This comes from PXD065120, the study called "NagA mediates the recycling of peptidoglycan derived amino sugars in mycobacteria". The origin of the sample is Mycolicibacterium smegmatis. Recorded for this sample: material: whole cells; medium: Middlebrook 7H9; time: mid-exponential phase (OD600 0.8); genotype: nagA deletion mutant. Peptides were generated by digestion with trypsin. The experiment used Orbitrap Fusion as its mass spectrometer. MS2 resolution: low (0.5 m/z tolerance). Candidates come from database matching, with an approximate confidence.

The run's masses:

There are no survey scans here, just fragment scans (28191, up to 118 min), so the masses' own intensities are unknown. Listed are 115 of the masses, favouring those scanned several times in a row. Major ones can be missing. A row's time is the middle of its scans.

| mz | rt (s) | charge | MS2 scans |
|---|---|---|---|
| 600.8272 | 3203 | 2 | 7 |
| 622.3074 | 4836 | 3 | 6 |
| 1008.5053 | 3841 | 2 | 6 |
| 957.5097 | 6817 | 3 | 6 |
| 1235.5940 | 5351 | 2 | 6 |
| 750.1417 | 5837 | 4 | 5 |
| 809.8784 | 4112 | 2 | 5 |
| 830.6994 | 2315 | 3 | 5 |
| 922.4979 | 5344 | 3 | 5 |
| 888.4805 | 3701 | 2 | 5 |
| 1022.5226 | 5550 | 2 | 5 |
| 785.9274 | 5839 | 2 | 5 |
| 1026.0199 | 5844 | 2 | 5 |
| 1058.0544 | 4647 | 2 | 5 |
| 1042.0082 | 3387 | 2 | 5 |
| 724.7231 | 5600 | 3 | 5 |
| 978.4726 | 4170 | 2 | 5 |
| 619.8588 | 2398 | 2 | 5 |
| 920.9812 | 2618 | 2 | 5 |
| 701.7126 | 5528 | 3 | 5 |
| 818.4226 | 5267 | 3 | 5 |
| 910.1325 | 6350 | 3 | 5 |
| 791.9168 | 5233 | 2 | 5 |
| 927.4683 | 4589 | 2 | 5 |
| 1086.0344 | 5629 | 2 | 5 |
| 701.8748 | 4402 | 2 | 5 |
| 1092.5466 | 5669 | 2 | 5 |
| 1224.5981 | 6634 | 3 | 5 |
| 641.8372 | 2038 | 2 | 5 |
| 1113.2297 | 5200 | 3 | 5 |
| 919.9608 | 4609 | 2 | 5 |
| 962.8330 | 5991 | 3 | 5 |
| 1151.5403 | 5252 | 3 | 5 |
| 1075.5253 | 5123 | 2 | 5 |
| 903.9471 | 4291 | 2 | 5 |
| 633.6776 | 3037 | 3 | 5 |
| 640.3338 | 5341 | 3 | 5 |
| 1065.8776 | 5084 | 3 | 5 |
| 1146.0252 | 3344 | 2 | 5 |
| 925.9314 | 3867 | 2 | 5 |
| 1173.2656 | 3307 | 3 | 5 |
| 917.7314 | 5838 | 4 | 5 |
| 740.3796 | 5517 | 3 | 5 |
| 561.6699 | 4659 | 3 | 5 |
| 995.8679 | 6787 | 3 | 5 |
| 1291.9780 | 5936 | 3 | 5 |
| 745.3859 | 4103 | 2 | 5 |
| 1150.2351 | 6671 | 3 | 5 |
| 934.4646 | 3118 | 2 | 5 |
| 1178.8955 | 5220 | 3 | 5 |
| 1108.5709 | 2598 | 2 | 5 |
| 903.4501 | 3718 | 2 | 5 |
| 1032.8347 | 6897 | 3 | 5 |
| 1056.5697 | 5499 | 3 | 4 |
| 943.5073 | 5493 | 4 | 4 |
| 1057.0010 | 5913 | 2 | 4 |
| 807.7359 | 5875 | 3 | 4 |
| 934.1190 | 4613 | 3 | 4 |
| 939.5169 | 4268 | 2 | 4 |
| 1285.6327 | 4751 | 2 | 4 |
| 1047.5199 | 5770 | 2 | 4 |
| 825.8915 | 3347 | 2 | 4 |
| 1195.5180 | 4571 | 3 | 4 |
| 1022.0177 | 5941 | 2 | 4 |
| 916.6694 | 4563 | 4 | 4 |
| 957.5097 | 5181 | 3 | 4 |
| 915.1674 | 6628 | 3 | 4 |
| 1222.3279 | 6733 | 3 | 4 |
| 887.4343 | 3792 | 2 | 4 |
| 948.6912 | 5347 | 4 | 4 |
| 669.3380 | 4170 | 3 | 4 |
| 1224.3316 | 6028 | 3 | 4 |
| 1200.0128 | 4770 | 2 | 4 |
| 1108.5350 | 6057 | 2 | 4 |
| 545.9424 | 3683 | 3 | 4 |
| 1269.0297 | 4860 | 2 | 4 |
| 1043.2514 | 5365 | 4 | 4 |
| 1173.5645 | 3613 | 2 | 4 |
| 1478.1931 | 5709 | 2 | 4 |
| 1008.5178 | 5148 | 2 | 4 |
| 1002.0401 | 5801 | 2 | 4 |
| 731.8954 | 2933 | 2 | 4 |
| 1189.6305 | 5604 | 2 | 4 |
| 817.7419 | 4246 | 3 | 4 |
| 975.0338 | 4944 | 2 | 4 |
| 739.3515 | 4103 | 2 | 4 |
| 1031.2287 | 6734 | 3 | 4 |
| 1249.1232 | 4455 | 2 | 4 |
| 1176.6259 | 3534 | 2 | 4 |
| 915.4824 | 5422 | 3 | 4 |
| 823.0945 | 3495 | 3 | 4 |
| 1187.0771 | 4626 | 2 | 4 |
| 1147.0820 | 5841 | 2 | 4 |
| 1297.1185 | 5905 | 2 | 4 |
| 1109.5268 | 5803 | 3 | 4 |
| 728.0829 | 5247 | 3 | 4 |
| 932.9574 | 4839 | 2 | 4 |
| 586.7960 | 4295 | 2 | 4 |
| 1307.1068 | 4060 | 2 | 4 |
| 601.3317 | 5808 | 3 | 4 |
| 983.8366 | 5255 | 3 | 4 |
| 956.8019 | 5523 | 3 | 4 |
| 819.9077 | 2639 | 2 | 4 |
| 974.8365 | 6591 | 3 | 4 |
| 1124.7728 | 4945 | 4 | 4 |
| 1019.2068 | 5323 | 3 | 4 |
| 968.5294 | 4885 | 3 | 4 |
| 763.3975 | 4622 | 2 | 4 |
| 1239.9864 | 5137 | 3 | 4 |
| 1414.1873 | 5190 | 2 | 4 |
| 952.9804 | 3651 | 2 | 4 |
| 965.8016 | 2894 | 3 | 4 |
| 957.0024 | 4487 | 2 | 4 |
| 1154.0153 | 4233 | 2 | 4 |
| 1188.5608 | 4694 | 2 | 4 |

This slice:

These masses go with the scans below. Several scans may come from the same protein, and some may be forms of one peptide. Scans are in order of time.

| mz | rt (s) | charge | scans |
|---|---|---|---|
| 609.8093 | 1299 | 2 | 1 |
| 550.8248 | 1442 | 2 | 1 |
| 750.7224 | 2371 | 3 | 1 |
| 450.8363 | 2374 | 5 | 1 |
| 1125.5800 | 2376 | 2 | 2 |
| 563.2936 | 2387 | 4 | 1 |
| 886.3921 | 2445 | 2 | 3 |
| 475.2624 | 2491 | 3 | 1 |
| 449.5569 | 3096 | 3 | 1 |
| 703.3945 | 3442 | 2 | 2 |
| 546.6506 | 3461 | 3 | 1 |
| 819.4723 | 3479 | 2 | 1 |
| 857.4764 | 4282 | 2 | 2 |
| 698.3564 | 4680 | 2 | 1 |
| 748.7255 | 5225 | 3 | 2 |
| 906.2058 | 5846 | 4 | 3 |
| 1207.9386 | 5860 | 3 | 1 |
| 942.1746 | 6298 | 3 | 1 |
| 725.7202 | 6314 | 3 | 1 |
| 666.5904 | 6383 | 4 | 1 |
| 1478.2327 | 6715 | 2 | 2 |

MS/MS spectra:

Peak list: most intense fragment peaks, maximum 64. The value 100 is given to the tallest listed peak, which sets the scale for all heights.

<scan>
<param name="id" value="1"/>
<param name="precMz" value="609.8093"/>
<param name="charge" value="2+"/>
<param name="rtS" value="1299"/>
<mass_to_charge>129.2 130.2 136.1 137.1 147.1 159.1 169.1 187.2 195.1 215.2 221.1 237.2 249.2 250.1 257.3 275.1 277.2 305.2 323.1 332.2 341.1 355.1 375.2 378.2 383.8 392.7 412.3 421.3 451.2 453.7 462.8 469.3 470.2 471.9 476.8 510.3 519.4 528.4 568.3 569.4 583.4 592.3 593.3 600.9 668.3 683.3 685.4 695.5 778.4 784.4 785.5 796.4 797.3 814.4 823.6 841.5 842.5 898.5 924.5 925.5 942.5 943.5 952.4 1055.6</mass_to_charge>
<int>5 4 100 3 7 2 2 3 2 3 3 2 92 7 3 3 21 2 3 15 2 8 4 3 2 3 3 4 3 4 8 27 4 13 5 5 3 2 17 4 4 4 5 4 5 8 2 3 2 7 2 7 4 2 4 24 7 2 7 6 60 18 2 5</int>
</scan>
Match: YLTGTDVHGQK, 99%
Source protein: Methionine--tRNA ligase (metG, I7FSA8)
Fragment annotation: 129.2 -> y(1)-H2O+, 147.1 -> y(1)+, 249.2 -> a(2)+, 257.3 -> y(2)-H2O+, 275.1 -> y(2)+, 277.2 -> b(2)+, 332.2 -> y(3)+, 378.2 -> b(3)+, 392.7 -> y(7)++, 421.3 -> y(8)++, 451.2 -> y(4)-H2O+, 462.8 -> y(9)-H2O++, 469.3 -> y(4)+, 470.2 -> y(4)+ iso1, 471.9 -> y(9)++, 568.3 -> y(5)+, 569.4 -> y(5)+ iso1, 600.9 -> precursor-H2O++, 683.3 -> y(6)+, 784.4 -> y(7)+, 785.5 -> y(7)+ iso1, 841.5 -> y(8)+, 842.5 -> y(8)+ iso1, 924.5 -> y(9)-H2O+, 942.5 -> y(9)+, 943.5 -> y(9)+ iso1, 1055.6 -> y(10)+

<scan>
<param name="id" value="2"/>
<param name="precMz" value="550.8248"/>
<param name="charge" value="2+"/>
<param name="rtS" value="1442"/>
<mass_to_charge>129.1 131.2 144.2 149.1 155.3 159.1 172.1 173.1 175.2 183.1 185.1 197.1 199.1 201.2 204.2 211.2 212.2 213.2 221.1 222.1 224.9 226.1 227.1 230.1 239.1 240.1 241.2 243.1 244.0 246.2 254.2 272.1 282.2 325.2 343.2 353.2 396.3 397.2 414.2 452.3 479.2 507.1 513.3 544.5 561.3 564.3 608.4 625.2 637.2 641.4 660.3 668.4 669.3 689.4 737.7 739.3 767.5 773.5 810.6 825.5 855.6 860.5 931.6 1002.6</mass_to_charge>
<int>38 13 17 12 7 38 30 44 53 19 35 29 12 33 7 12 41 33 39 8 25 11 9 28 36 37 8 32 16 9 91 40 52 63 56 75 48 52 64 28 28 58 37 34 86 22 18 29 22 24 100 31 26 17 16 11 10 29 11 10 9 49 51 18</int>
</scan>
Match: LQTAVAGITAR, 65%
Source protein: Cytochrome P450 (MSMEI_1136, I7FFH0), if the peptide is right
Fragment annotation: 175.2 -> y(1)+, 246.2 -> y(2)+, 325.2 -> b(3)-H2O+, 343.2 -> b(3)+, 396.3 -> b(4)-H2O+, 397.2 -> b(4)-NH3+, 414.2 -> b(4)+, 513.3 -> b(5)+, 641.4 -> b(7)+, 855.6 -> b(9)+

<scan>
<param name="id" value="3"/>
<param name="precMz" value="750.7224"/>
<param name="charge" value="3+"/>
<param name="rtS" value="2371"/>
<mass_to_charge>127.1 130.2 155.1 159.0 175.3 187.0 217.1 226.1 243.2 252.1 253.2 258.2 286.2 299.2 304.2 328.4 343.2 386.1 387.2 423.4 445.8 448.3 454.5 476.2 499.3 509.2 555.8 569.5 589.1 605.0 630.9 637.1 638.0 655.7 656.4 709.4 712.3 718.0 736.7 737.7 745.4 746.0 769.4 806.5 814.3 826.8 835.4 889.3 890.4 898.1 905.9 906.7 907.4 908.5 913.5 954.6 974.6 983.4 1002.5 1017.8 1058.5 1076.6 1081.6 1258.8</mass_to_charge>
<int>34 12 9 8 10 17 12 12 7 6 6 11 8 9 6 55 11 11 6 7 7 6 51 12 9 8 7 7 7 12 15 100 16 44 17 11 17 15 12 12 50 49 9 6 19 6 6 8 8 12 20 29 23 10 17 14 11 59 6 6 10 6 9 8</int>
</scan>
Match: VWGPPSHPATVVDHDLRPGGR, 90%
Source protein: Activator of Hsp90 ATPase homologue 1/2-like C-terminal domain-containing protein (MSMEG_6760, A0R731)
Fragment annotation: 159.0 -> imm. W, 175.3 -> y(1)+, 258.2 -> a(2)+, 286.2 -> b(2)+, 328.4 -> y(6)++, 343.2 -> b(3)+, 386.1 -> y(4)+, 454.5 -> y(8)++, 509.2 -> a(5)+, 637.1 -> y(18)+++, 655.7 -> y(19)+++ or y(6)+, 718.0 -> y(20)+++, 745.4 -> y(14)++, 814.3 -> y(15)++, 889.3 -> y(8)-H2O+, 905.9 -> y(17)++, 954.6 -> y(18)++, 983.4 -> y(19)++

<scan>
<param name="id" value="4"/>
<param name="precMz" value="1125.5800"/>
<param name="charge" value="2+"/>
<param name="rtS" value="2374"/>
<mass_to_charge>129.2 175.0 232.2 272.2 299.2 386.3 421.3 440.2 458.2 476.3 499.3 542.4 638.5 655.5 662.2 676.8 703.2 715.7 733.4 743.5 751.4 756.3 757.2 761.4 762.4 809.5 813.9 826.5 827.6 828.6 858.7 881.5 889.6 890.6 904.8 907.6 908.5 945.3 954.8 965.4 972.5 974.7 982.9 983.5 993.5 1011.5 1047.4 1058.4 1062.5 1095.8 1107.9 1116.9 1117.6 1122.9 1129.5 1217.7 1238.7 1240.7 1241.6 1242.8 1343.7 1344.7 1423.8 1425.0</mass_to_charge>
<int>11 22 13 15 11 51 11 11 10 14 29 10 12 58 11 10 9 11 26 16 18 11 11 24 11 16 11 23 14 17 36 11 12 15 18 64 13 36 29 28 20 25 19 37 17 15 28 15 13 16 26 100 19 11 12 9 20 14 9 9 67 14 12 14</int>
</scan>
The same neutral mass as scan 3, at another charge and at about the same time. The peaks in common include scan 3's y(1)+, y(4)+, y(15)++ and y(18)++.
Match: VWGPPSHPATVVDHDLRPGGR, 99%
Source protein: Activator of Hsp90 ATPase homologue 1/2-like C-terminal domain-containing protein (MSMEG_6760, A0R731)
Fragment annotation: 175.0 -> y(1)+, 232.2 -> y(2)+, 272.2 -> y(3)-NH3+, 386.3 -> y(4)+, 440.2 -> b(4)+, 542.4 -> y(5)+, 655.5 -> y(6)+, 733.4 -> a(7)+, 743.5 -> b(7)-H2O+, 761.4 -> b(7)+, 762.4 -> b(7)+ iso1, 813.9 -> y(15)++, 890.6 -> y(8)-NH3+, 907.6 -> y(8)+, 908.5 -> y(8)+ iso1, 954.8 -> y(18)++, 1116.9 -> precursor-H2O++, 1129.5 -> b(11)+, 1343.7 -> b(13)+, 1344.7 -> b(13)+ iso1

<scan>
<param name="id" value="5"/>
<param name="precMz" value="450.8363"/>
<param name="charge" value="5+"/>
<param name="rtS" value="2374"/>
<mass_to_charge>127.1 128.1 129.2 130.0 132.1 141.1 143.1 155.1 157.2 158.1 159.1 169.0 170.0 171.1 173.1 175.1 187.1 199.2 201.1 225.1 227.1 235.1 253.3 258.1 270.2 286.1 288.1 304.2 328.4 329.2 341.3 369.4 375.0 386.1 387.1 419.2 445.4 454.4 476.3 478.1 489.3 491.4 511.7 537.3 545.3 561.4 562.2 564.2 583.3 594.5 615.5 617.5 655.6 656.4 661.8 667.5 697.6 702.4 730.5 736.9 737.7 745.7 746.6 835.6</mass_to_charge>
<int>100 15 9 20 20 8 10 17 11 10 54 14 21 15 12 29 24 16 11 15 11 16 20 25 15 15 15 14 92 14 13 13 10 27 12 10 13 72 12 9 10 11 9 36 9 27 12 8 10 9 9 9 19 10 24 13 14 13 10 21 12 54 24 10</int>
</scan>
Same neutral mass as scan 3, at another charge and at about the same time. The peaks in common include that scan's b(2)+, y(1)+, y(4)+, y(6)++, y(8)++ and y(14)++.
Match: VWGPPSHPATVVDHDLRPGGR, 99%
Source protein: Activator of Hsp90 ATPase homologue 1/2-like C-terminal domain-containing protein (MSMEG_6760, A0R731)
Fragment annotation: 159.1 -> imm. W, 175.1 -> y(1)+, 258.1 -> a(2)+, 286.1 -> b(2)+, 328.4 -> y(6)++, 386.1 -> y(4)+, 454.4 -> y(8)++, 537.3 -> b(5)+, 561.4 -> y(10)++, 745.7 -> y(14)++

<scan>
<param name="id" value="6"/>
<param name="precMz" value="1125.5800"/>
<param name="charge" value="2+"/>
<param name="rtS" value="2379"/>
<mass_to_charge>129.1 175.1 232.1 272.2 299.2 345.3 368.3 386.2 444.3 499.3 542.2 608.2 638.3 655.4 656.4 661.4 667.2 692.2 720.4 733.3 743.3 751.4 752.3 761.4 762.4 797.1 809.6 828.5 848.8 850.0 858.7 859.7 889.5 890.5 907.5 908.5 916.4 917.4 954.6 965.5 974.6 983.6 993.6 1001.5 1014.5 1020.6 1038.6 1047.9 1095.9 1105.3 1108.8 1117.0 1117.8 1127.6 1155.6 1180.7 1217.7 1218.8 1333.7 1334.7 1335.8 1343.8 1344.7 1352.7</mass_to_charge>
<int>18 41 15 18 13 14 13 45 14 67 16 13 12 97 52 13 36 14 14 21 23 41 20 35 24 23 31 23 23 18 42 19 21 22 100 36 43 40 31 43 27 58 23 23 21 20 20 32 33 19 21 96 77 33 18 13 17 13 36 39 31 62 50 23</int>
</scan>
Same precursor as scan 4 and at about the same time. The peaks in common include scan 4's b(13)+, y(1)+, y(2)+, y(4)+, y(5)+, y(6)+, y(8)+ and y(18)++.
Match: VWGPPSHPATVVDHDLRPGGR, 99%
Source protein: Activator of Hsp90 ATPase homologue 1/2-like C-terminal domain-containing protein (MSMEG_6760, A0R731)
Fragment annotation: 175.1 -> y(1)+, 232.1 -> y(2)+, 272.2 -> y(3)-NH3+, 368.3 -> y(4)-H2O+, 386.2 -> y(4)+, 542.2 -> y(5)+, 638.3 -> y(6)-NH3+, 655.4 -> y(6)+, 656.4 -> y(6)+ iso1, 661.4 -> y(12)++, 743.3 -> b(7)-H2O+, 761.4 -> b(7)+, 889.5 -> y(8)-H2O+, 890.5 -> y(8)-NH3+, 907.5 -> y(8)+, 908.5 -> y(8)+ iso1, 954.6 -> y(18)++, 1038.6 -> b(20)++, 1117.0 -> precursor-H2O++, 1343.8 -> b(13)+, 1344.7 -> b(13)+ iso1

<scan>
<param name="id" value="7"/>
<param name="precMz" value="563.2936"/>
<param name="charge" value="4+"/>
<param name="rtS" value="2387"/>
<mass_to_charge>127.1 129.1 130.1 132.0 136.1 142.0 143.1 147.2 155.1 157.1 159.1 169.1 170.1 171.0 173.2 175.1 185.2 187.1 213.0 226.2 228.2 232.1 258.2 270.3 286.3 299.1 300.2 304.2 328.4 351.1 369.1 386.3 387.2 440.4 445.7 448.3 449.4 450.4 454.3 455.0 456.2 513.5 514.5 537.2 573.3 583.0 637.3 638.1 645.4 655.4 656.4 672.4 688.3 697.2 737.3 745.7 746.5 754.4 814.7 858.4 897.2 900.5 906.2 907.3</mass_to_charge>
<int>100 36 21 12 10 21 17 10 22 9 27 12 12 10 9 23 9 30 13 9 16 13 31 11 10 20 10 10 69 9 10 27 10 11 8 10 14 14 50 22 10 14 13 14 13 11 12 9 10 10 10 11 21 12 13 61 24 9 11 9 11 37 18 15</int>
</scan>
Same neutral mass as scan 3, at another charge and at about the same time. The peaks in common include that scan's b(2)+, y(1)+, y(4)+, y(6)++, y(8)++, y(14)++ and y(17)++.
Match: VWGPPSHPATVVDHDLRPGGR, 99%
Source protein: Activator of Hsp90 ATPase homologue 1/2-like C-terminal domain-containing protein (MSMEG_6760, A0R731)
Fragment annotation: 157.1 -> y(1)-H2O+, 159.1 -> imm. W, 175.1 -> y(1)+, 232.1 -> y(2)+, 258.2 -> a(2)+, 286.3 -> b(2)+, 328.4 -> y(6)++, 386.3 -> y(4)+, 387.2 -> y(4)+ iso1, 440.4 -> b(4)+, 454.3 -> y(8)++, 537.2 -> b(5)+, 655.4 -> y(6)+, 672.4 -> b(13)++, 745.7 -> y(14)++, 858.4 -> b(8)+, 906.2 -> y(17)++

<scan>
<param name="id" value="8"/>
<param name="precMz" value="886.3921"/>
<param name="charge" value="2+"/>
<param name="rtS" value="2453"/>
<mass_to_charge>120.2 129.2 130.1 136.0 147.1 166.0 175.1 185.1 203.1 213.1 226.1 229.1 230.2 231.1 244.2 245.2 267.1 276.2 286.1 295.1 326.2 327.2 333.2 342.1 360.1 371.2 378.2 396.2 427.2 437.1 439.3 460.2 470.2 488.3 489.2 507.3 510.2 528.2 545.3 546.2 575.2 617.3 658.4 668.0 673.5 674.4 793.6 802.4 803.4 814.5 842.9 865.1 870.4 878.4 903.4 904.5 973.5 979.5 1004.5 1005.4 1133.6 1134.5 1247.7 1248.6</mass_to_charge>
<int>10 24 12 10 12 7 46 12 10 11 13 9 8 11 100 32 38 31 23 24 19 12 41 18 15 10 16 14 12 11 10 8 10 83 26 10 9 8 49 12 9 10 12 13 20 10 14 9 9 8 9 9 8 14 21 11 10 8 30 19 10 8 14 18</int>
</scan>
Match: FFTENETTEQPDGTR, 99%
Source protein: Methionine--tRNA ligase (metG, I7FSA8)
Fragment annotation: 175.1 -> y(1)+, 267.1 -> a(2)+, 276.2 -> y(2)+, 295.1 -> b(2)+, 333.2 -> y(3)+, 378.2 -> b(3)-H2O+, 396.2 -> b(3)+, 507.3 -> b(4)-H2O+, 528.2 -> y(5)-NH3+, 545.3 -> y(5)+, 546.2 -> y(5)+ iso1, 673.5 -> y(6)+, 674.4 -> y(6)+ iso1, 802.4 -> y(7)+, 903.4 -> y(8)+, 904.5 -> y(8)+ iso1, 1004.5 -> y(9)+, 1005.4 -> y(9)+ iso1, 1133.6 -> y(10)+, 1134.5 -> y(10)+ iso1, 1247.7 -> y(11)+

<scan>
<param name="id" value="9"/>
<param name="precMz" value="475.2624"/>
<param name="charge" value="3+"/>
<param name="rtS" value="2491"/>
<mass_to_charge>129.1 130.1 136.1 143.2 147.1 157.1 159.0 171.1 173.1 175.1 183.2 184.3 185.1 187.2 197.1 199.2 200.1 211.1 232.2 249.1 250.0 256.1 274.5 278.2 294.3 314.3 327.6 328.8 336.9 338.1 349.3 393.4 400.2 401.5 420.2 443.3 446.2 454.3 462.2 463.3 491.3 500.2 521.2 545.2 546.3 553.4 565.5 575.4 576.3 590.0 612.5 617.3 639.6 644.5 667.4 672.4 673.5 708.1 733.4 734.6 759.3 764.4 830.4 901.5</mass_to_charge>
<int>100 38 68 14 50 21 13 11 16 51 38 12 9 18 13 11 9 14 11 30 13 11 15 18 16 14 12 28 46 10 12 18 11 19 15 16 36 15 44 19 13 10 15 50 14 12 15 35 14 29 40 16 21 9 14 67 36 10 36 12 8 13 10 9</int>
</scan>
Match: KTQVAIGVYASMR, 40%
Source protein: Cytochrome P450 (MSMEI_1136, I7FFH0), if the peptide is right
Fragment annotation: 136.1 -> imm. Y, 157.1 -> y(1)-H2O+, 175.1 -> y(1)+, 314.3 -> y(5)++, 393.4 -> y(3)+

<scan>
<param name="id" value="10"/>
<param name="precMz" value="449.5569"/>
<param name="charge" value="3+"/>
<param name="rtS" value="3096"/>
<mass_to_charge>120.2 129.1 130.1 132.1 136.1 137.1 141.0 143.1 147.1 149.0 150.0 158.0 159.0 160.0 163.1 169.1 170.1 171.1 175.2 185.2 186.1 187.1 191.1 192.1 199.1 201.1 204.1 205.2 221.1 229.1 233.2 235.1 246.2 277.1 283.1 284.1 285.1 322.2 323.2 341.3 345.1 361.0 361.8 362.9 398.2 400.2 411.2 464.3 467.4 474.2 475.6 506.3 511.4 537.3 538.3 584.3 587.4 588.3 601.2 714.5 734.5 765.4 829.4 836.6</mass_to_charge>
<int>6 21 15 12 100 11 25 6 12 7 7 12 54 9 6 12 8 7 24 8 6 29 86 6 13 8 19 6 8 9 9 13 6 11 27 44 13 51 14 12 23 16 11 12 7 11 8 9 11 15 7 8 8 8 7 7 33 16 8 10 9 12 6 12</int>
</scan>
Match: YWPADLHM[+15.9949]IGK, 99%
Source protein: Methionine--tRNA ligase (metG, I7FSA8)
Fragment annotation: 129.1 -> y(1)-H2O+, 136.1 -> imm. Y, 147.1 -> y(1)+, 159.0 -> imm. W, 187.1 -> y(2)-NH3+, 204.1 -> y(2)+, 322.2 -> a(2)+, 464.3 -> y(4)+, 601.2 -> y(5)+, 714.5 -> y(6)+, 829.4 -> y(7)+

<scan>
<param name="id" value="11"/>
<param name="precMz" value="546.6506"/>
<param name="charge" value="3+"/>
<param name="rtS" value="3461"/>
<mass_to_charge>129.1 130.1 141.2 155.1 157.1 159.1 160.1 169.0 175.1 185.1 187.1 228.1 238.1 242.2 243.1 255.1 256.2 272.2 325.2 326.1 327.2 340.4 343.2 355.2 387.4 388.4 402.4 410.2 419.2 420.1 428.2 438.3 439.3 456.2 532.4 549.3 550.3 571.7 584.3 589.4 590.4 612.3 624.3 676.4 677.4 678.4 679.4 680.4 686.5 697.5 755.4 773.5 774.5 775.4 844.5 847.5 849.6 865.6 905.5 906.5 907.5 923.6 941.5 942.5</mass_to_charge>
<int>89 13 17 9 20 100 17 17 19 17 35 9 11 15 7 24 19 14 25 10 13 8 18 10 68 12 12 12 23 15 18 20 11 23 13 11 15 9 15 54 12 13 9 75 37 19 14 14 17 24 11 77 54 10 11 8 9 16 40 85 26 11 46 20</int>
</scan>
Match: IKPGTSLPAPSGIFPR, 99%
Source protein: Methionine--tRNA ligase (metG, I7FSA8)
Fragment annotation: 157.1 -> y(1)-H2O+, 175.1 -> y(1)+, 242.2 -> b(2)+, 255.1 -> y(2)-NH3+, 272.2 -> y(2)+, 387.4 -> y(7)++, 419.2 -> y(3)+, 532.4 -> y(4)+, 584.3 -> b(6)+, 589.4 -> y(5)+, 590.4 -> y(5)+ iso1, 676.4 -> y(6)+, 677.4 -> y(6)+ iso1, 680.4 -> b(7)-NH3+, 697.5 -> b(7)+, 755.4 -> y(7)-H2O+, 773.5 -> y(7)+, 844.5 -> y(8)+, 847.5 -> b(9)-H2O+, 865.6 -> b(9)+, 941.5 -> y(9)+, 942.5 -> y(9)+ iso1

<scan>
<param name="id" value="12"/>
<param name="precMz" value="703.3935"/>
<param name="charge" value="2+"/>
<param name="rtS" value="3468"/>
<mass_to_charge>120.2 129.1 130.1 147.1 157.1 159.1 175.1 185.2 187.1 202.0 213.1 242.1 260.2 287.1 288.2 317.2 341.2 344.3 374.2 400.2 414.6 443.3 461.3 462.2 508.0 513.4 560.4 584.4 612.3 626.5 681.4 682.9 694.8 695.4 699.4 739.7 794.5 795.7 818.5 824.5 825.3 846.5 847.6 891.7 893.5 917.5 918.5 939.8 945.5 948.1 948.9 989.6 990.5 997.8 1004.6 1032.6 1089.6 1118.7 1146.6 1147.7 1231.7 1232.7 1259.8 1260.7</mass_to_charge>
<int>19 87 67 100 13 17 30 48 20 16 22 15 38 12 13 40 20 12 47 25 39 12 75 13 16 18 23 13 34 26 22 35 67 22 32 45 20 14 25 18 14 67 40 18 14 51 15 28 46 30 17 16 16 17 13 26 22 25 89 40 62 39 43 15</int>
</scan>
Match: RNEIVSFVSGGLK, 99%
Source protein: Methionine--tRNA ligase (metG, I7FSA8)
Fragment annotation: 120.2 -> imm. F, 129.1 -> a(1)+, 147.1 -> y(1)+, 260.2 -> y(2)+, 317.2 -> y(3)+, 374.2 -> y(4)+, 400.2 -> b(3)+, 443.3 -> y(5)-H2O+, 461.3 -> y(5)+, 462.2 -> y(5)+ iso1, 513.4 -> b(4)+, 560.4 -> y(6)+, 584.4 -> a(5)+, 612.3 -> b(5)+, 681.4 -> b(6)-H2O+, 694.8 -> precursor-H2O++, 699.4 -> b(6)+, 794.5 -> y(8)+, 846.5 -> b(7)+, 847.6 -> b(7)+ iso1, 893.5 -> y(9)+, 945.5 -> b(8)+, 989.6 -> y(10)-NH3+, 1032.6 -> b(9)+, 1089.6 -> b(10)+, 1118.7 -> y(11)-NH3+, 1146.6 -> b(11)+, 1147.7 -> b(11)+ iso1, 1259.8 -> b(12)+, 1260.7 -> b(12)+ iso1

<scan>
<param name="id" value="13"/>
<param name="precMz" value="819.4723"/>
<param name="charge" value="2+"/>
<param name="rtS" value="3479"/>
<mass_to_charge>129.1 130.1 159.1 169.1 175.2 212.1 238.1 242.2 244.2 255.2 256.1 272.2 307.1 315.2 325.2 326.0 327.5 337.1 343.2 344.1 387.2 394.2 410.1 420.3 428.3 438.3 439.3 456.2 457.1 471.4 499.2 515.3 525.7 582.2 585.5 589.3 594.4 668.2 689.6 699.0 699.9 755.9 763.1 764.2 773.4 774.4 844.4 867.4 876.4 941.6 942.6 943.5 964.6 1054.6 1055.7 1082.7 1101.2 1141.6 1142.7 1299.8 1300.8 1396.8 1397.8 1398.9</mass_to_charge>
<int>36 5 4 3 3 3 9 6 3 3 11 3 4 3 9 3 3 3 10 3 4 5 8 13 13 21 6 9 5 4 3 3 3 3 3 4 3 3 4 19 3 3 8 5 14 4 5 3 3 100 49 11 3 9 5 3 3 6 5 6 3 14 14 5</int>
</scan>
The same neutral mass as scan 11, at another charge and at about the same time. The peaks in common include that scan's b(2)+, y(1)+, y(2)+, y(5)+, y(7)+, y(8)+ and y(9)+.
Match: IKPGTSLPAPSGIFPR, 99%
Source protein: Methionine--tRNA ligase (metG, I7FSA8)
Fragment annotation: 175.2 -> y(1)+, 242.2 -> b(2)+, 255.2 -> y(2)-NH3+, 272.2 -> y(2)+, 471.4 -> y(9)++, 515.3 -> y(4)-NH3+, 589.3 -> y(5)+, 699.0 -> y(14)++, 763.1 -> y(15)++, 773.4 -> y(7)+, 774.4 -> y(7)+ iso1, 844.4 -> y(8)+, 941.6 -> y(9)+, 942.6 -> y(9)+ iso1, 1054.6 -> y(10)+, 1055.7 -> y(10)+ iso1, 1141.6 -> y(11)+, 1142.7 -> y(11)+ iso1, 1299.8 -> y(13)+, 1300.8 -> y(13)+ iso1, 1396.8 -> y(14)+, 1397.8 -> y(14)+ iso1

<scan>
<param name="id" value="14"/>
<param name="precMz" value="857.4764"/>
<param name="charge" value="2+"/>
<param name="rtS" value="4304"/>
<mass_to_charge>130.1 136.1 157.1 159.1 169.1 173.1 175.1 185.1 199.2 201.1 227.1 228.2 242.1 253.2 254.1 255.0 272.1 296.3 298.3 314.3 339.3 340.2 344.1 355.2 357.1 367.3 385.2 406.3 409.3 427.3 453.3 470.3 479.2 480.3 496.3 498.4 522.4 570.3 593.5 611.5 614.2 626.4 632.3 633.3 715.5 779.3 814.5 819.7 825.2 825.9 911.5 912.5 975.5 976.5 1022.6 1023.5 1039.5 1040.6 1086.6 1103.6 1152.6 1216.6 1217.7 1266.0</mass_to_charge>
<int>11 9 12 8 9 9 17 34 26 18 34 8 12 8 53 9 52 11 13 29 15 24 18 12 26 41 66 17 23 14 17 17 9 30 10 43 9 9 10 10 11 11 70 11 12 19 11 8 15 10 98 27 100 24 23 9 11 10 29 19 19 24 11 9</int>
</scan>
Match: IASLLLQPVM[+15.9949]PESTAK, 99%
Source protein: Methionine--tRNA ligase (metG, I7FSA8)
Fragment annotation: 130.1 -> y(1)-NH3+, 157.1 -> a(2)+, 185.1 -> b(2)+, 201.1 -> y(2)-NH3+, 254.1 -> b(3)-H2O+, 272.1 -> b(3)+, 367.3 -> b(4)-H2O+, 385.2 -> b(4)+, 406.3 -> y(4)+, 470.3 -> a(5)+, 480.3 -> b(5)-H2O+, 498.4 -> b(5)+, 593.5 -> b(6)-H2O+, 611.5 -> b(6)+, 632.3 -> y(6)+, 633.3 -> y(6)+ iso1, 779.3 -> y(7)+, 975.5 -> y(9)+, 976.5 -> y(9)+ iso1, 1103.6 -> y(10)+, 1216.6 -> y(11)+, 1217.7 -> y(11)+ iso1

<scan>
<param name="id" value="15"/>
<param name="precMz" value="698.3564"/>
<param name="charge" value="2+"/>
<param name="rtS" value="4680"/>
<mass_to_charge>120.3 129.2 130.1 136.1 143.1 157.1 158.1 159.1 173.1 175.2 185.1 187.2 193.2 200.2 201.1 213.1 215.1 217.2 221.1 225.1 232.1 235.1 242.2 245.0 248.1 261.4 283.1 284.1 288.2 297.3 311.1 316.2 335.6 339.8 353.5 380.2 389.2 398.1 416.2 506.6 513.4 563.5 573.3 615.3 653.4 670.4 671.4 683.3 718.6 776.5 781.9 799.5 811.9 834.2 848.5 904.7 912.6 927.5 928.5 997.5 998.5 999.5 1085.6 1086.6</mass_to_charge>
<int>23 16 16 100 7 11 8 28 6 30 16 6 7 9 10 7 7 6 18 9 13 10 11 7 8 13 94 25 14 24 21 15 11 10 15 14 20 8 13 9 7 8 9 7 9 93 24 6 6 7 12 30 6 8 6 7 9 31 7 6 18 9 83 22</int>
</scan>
Match: YFSAQEPWVLR, 99%
Source protein: Methionine--tRNA ligase (metG, I7FSA8)
Fragment annotation: 157.1 -> y(1)-H2O+, 159.1 -> imm. W, 175.2 -> y(1)+, 283.1 -> a(2)+, 288.2 -> y(2)+, 311.1 -> b(2)+, 335.6 -> y(5)++, 380.2 -> b(3)-H2O+, 398.1 -> b(3)+, 573.3 -> y(4)+, 653.4 -> y(5)-NH3+, 670.4 -> y(5)+, 671.4 -> y(5)+ iso1, 799.5 -> y(6)+, 927.5 -> y(7)+, 928.5 -> y(7)+ iso1, 998.5 -> y(8)+, 999.5 -> y(8)+ iso1, 1085.6 -> y(9)+, 1086.6 -> y(9)+ iso1

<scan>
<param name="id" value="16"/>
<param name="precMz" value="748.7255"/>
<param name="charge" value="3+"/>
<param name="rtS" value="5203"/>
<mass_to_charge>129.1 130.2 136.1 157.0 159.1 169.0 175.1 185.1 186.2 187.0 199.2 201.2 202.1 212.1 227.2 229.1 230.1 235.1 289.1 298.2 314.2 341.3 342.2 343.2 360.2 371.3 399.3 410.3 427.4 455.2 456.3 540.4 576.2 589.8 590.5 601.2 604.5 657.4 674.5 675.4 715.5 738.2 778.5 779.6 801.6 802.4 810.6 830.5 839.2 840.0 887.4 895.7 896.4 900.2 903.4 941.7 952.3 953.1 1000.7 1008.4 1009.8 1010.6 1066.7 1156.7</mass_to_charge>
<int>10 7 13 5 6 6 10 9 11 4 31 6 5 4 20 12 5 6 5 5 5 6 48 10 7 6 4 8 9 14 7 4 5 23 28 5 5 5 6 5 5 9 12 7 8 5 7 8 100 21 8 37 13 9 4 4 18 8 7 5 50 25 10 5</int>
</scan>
Match: LLDLLGQPTDERDFSAIANR, 99%
Source protein: Methionine--tRNA ligase (metG, I7FSA8)
Fragment annotation: 157.0 -> y(1)-H2O+, 175.1 -> y(1)+, 199.2 -> a(2)+, 227.2 -> b(2)+, 289.1 -> y(2)+, 314.2 -> a(3)+, 342.2 -> b(3)+, 360.2 -> y(3)+, 455.2 -> b(4)+, 540.4 -> a(5)+, 778.5 -> y(7)+, 779.6 -> y(7)+ iso1, 801.6 -> y(14)-H2O++, 810.6 -> y(14)++, 839.2 -> y(15)++, 895.7 -> y(16)++, 952.3 -> y(17)++, 1009.8 -> y(18)++, 1066.7 -> b(10)+

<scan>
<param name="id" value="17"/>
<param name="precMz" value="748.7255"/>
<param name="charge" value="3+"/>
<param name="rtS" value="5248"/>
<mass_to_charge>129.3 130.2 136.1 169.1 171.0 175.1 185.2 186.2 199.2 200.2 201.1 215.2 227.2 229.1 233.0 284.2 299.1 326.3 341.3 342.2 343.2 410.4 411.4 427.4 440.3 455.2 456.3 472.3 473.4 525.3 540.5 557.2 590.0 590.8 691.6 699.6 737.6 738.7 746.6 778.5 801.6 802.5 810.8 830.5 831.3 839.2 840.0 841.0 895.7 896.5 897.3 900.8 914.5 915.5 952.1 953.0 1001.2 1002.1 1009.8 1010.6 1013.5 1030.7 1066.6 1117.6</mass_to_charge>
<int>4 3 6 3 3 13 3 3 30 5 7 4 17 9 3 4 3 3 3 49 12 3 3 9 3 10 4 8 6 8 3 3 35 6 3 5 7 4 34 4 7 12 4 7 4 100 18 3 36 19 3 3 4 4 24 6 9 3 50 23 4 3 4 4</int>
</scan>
Same precursor as scan 16. The peaks in common include scan 16's b(4)+, b(10)+, y(1)+, y(7)+, y(15)++, y(16)++, y(17)++ and y(18)++.
Match: LLDLLGQPTDERDFSAIANR, 99%
Source protein: Methionine--tRNA ligase (metG, I7FSA8)
Fragment annotation: 175.1 -> y(1)+, 199.2 -> a(2)+, 227.2 -> b(2)+, 342.2 -> b(3)+, 427.4 -> a(4)+, 455.2 -> b(4)+, 590.0 -> y(10)++, 746.6 -> y(13)++, 778.5 -> y(7)+, 839.2 -> y(15)++, 895.7 -> y(16)++, 952.1 -> y(17)++, 1009.8 -> y(18)++, 1066.6 -> b(10)+

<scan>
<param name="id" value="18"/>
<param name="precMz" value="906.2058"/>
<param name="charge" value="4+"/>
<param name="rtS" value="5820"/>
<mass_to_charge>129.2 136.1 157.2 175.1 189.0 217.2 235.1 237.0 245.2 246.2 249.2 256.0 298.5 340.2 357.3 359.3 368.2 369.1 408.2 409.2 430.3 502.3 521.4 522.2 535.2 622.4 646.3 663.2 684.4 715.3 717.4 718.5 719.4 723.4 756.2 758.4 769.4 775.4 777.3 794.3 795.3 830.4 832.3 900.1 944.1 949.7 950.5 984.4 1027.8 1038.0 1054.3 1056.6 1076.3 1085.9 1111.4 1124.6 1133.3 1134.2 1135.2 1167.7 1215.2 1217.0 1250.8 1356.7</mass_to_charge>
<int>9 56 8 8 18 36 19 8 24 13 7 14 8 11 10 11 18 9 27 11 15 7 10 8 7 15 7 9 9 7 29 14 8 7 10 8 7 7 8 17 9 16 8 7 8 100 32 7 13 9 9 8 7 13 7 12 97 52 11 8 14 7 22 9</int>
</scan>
Match: SEPFYITTAIAYPNGVPHIGHAYEYIATDAIAR, 90%
Source protein: Methionine--tRNA ligase (metG, I7FSA8)
Fragment annotation: 136.1 -> imm. Y, 157.2 -> y(1)-H2O+, 175.1 -> y(1)+, 189.0 -> a(2)+, 217.2 -> b(2)+, 246.2 -> y(2)+, 359.3 -> y(3)+, 430.3 -> y(4)+, 646.3 -> y(6)+, 717.4 -> y(7)+, 718.5 -> y(7)+ iso1, 723.4 -> y(20)+++, 756.2 -> b(21)+++ or y(21)+++, 830.4 -> y(8)+, 949.7 -> y(17)++, 1027.8 -> y(19)++ or b(19)-H2O++, 1133.3 -> y(21)++, 1250.8 -> b(23)++, 1356.7 -> y(12)+

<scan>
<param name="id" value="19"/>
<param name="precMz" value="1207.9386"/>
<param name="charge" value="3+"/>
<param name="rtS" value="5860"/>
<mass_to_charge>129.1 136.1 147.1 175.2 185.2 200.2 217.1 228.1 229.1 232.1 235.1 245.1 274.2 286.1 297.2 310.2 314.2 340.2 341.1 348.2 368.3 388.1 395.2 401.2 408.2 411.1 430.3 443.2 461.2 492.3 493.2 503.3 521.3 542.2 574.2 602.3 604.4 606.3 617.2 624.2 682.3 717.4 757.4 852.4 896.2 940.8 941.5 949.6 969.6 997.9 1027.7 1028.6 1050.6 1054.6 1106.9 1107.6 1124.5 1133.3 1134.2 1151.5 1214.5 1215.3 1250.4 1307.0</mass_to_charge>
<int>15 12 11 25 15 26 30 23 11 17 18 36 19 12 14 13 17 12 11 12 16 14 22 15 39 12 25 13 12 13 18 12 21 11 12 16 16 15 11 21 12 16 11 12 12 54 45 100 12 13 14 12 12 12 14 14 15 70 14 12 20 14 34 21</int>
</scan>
Same neutral mass as scan 18, at another charge. Shared peaks include scan 18's b(2)+, y(1)+, y(4)+, y(7)+, y(17)++ and y(21)++.
Match: SEPFYITTAIAYPNGVPHIGHAYEYIATDAIAR, 90%
Source protein: Methionine--tRNA ligase (metG, I7FSA8)
Fragment annotation: 136.1 -> imm. Y, 175.2 -> y(1)+, 217.1 -> b(2)+, 286.1 -> a(3)+, 314.2 -> b(3)+, 430.3 -> y(4)+, 443.2 -> b(4)-H2O+, 461.2 -> b(4)+, 606.3 -> b(5)-H2O+, 624.2 -> b(5)+, 717.4 -> y(7)+, 940.8 -> y(17)-H2O++, 949.6 -> y(17)++, 1027.7 -> y(19)++ or b(19)-H2O++, 1133.3 -> y(21)++, 1214.5 -> y(22)++, 1250.4 -> y(23)++, 1307.0 -> y(24)++

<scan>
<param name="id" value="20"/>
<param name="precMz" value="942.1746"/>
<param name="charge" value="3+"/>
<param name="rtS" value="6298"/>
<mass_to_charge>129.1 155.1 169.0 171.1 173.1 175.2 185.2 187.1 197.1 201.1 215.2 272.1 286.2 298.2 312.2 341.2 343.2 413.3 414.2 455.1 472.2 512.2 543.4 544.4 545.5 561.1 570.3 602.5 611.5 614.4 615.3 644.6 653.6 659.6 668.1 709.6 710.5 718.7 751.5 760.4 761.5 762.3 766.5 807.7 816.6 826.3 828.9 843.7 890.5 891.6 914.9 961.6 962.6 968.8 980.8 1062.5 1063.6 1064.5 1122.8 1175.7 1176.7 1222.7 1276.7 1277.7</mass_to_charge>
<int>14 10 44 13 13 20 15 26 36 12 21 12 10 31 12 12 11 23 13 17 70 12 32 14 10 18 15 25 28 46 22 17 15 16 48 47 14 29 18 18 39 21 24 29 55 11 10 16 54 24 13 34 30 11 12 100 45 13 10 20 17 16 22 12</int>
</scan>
Match: PVTDVKHDLDTLTLTITAEFAAPVTR, 99%
Source protein: Activator of Hsp90 ATPase homologue 1/2-like C-terminal domain-containing protein (MSMEG_6760, A0R731)
Fragment annotation: 169.0 -> a(2)+, 175.2 -> y(1)+, 197.1 -> b(2)+, 298.2 -> b(3)+, 413.3 -> b(4)+, 472.2 -> y(4)+, 512.2 -> b(5)+, 543.4 -> y(5)+, 544.4 -> y(5)+ iso1, 561.1 -> b(10)++, 611.5 -> b(11)++, 614.4 -> y(6)+, 615.3 -> y(6)+ iso1, 668.1 -> b(12)++, 709.6 -> b(13)-H2O++, 718.7 -> b(13)++, 761.5 -> y(7)+, 762.3 -> y(7)+ iso1, 816.6 -> b(15)-H2O++, 890.5 -> y(8)+, 891.6 -> y(8)+ iso1, 961.6 -> y(9)+, 1062.5 -> y(10)+, 1063.6 -> y(10)+ iso1, 1175.7 -> y(11)+, 1176.7 -> y(11)+ iso1, 1276.7 -> y(12)+, 1277.7 -> y(12)+ iso1

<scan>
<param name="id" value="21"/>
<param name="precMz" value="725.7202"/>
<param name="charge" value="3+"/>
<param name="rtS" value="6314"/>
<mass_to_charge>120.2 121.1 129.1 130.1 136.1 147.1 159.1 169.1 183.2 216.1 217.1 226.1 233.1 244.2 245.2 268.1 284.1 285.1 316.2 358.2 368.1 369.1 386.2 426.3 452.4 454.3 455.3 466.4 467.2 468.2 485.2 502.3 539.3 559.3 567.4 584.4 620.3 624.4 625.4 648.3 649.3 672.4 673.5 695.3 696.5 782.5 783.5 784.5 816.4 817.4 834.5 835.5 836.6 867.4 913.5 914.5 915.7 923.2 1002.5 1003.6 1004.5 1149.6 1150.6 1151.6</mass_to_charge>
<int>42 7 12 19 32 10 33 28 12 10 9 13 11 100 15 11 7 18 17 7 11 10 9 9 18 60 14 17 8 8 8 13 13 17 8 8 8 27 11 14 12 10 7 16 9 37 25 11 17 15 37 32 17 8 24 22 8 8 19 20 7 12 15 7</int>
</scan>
Match: FHTVYWPAFLMSAGLPLPK, 99%
Source protein: Methionine--tRNA ligase (metG, I7FSA8)
Fragment annotation: 120.2 -> imm. F, 129.1 -> y(1)-H2O+, 130.1 -> y(1)-NH3+, 136.1 -> imm. Y, 147.1 -> y(1)+, 159.1 -> imm. W, 226.1 -> y(2)-H2O+, 244.2 -> y(2)+, 284.1 -> y(5)++, 285.1 -> b(2)+, 358.2 -> a(3)+, 368.1 -> b(3)-H2O+, 386.2 -> b(3)+, 454.3 -> y(4)+, 455.3 -> y(4)+ iso1, 466.4 -> b(7)++, 485.2 -> b(4)+, 567.4 -> y(5)+, 620.3 -> a(5)+, 624.4 -> y(6)+, 625.4 -> y(6)+ iso1, 648.3 -> b(5)+, 695.3 -> y(7)+, 696.5 -> y(7)+ iso1, 782.5 -> y(8)+, 816.4 -> b(6)-H2O+, 834.5 -> b(6)+, 913.5 -> y(9)+, 1002.5 -> b(8)+, 1149.6 -> b(9)+

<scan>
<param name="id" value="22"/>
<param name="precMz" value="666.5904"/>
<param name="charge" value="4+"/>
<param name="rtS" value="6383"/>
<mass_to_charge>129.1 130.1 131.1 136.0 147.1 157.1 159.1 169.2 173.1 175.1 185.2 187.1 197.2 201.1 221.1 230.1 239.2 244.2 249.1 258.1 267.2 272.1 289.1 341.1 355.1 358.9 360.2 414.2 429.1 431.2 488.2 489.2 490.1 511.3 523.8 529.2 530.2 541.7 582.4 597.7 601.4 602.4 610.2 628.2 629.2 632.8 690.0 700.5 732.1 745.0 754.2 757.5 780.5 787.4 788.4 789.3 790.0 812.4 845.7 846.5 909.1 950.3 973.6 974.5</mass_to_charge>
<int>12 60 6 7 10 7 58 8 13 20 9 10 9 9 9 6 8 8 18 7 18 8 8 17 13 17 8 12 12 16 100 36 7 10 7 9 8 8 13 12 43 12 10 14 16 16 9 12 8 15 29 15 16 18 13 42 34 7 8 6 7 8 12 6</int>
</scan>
Match: EHFDVPAM[+15.9949]HLALEAIWSVLGAANR, 99%
Source protein: Methionine--tRNA ligase (metG, I7FSA8)
Fragment annotation: 157.1 -> y(1)-H2O+, 159.1 -> imm. W, 175.1 -> y(1)+, 239.2 -> a(2)+, 249.1 -> b(2)-H2O+, 267.2 -> b(2)+, 272.1 -> y(2)-NH3+, 289.1 -> y(2)+, 360.2 -> y(3)+, 414.2 -> b(3)+, 431.2 -> y(4)+, 488.2 -> y(5)+, 489.2 -> y(5)+ iso1, 511.3 -> b(4)-H2O+, 529.2 -> b(4)+, 601.4 -> y(6)+, 602.4 -> y(6)+ iso1, 610.2 -> b(5)-H2O+, 628.2 -> b(5)+, 632.8 -> b(11)++, 700.5 -> y(13)++ or y(7)+, 754.2 -> b(13)++, 780.5 -> b(14)-H2O++, 787.4 -> y(8)+, 789.3 -> b(14)++, 973.6 -> y(9)+ or b(17)-H2O++

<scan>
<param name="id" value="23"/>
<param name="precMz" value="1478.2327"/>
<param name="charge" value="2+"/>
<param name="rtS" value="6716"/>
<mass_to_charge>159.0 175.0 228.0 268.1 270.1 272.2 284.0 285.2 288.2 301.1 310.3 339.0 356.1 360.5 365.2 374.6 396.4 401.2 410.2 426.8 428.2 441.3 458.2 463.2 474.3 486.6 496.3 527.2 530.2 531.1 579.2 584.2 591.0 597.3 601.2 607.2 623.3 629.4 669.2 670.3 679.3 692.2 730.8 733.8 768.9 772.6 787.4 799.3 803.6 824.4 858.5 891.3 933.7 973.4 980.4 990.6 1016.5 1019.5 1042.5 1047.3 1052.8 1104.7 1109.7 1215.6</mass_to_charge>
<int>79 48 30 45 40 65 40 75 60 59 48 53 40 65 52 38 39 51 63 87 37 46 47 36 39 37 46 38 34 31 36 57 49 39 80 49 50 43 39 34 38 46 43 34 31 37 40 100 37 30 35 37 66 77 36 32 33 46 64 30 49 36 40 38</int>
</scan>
Match: NLGAAVPDPGEFTDEDTALLAAADALLER, 90%
Source protein: Methionine--tRNA ligase (metG, I7FSA8)
Fragment annotation: 175.0 -> y(1)+, 228.0 -> b(2)+, 285.2 -> b(3)+, 356.1 -> b(4)+, 530.2 -> y(4)+, 601.2 -> y(5)+, 623.3 -> b(7)+, 787.4 -> y(7)+, 858.5 -> y(8)+, 1042.5 -> y(10)+, 1109.7 -> y(21)++, 1215.6 -> y(23)++

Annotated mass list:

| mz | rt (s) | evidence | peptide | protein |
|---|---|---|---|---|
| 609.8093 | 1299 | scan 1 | YLTGTDVHGQK | metG |
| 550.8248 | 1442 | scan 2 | LQTAVAGITAR (uncertain) | Cytochrome P450 (I7FFH0), if the peptide is right |
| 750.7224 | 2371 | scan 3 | VWGPPSHPATVVDHDLRPGGR | Activator of Hsp90 ATPase homologue 1/2-like C-terminal domain-containing protein (A0R731) |
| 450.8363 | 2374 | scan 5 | VWGPPSHPATVVDHDLRPGGR | Activator of Hsp90 ATPase homologue 1/2-like C-terminal domain-containing protein (A0R731) |
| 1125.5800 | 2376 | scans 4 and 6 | VWGPPSHPATVVDHDLRPGGR | Activator of Hsp90 ATPase homologue 1/2-like C-terminal domain-containing protein (A0R731) |
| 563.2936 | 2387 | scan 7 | VWGPPSHPATVVDHDLRPGGR | Activator of Hsp90 ATPase homologue 1/2-like C-terminal domain-containing protein (A0R731) |
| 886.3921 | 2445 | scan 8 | FFTENETTEQPDGTR | metG |
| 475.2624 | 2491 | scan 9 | KTQVAIGVYASMR (only a guess) | Cytochrome P450 (I7FFH0), if the peptide is right |
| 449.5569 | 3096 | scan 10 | YWPADLHM[+15.9949]IGK | metG |
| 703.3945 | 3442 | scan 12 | RNEIVSFVSGGLK | metG |
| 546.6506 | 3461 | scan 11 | IKPGTSLPAPSGIFPR | metG |
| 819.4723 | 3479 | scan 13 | IKPGTSLPAPSGIFPR | metG |
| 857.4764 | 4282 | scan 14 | IASLLLQPVM[+15.9949]PESTAK | metG |
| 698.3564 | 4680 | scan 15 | YFSAQEPWVLR | metG |
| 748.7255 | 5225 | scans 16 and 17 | LLDLLGQPTDERDFSAIANR | metG |
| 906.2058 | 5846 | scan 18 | SEPFYITTAIAYPNGVPHIGHAYEYIATDAIAR | metG |
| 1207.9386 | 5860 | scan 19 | SEPFYITTAIAYPNGVPHIGHAYEYIATDAIAR | metG |
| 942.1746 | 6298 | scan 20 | PVTDVKHDLDTLTLTITAEFAAPVTR | Activator of Hsp90 ATPase homologue 1/2-like C-terminal domain-containing protein (A0R731) |
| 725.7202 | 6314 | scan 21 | FHTVYWPAFLMSAGLPLPK | metG |
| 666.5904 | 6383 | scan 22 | EHFDVPAM[+15.9949]HLALEAIWSVLGAANR | metG |
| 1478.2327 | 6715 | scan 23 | NLGAAVPDPGEFTDEDTALLAAADALLER | metG |

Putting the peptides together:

- Scans 1, 8, 10, 11, 12, 13, 14, 15, 16, 17, 18, 19, 21, 22 and 23: 12 peptides of Methionine--tRNA ligase (metG, I7FSA8). These scans cover residues 2-34, 45-55, 133-147, 192-204, 254-264, 269-287, 371-399, 402-436 and 460-511 of its 515 residues.
- Scans 3, 4, 5, 6, 7 and 20: 2 peptides of Activator of Hsp90 ATPase homologue 1/2-like C-terminal domain-containing protein (MSMEG_6760, A0R731). These scans cover residues 2-27 and 41-61 of its 161 residues.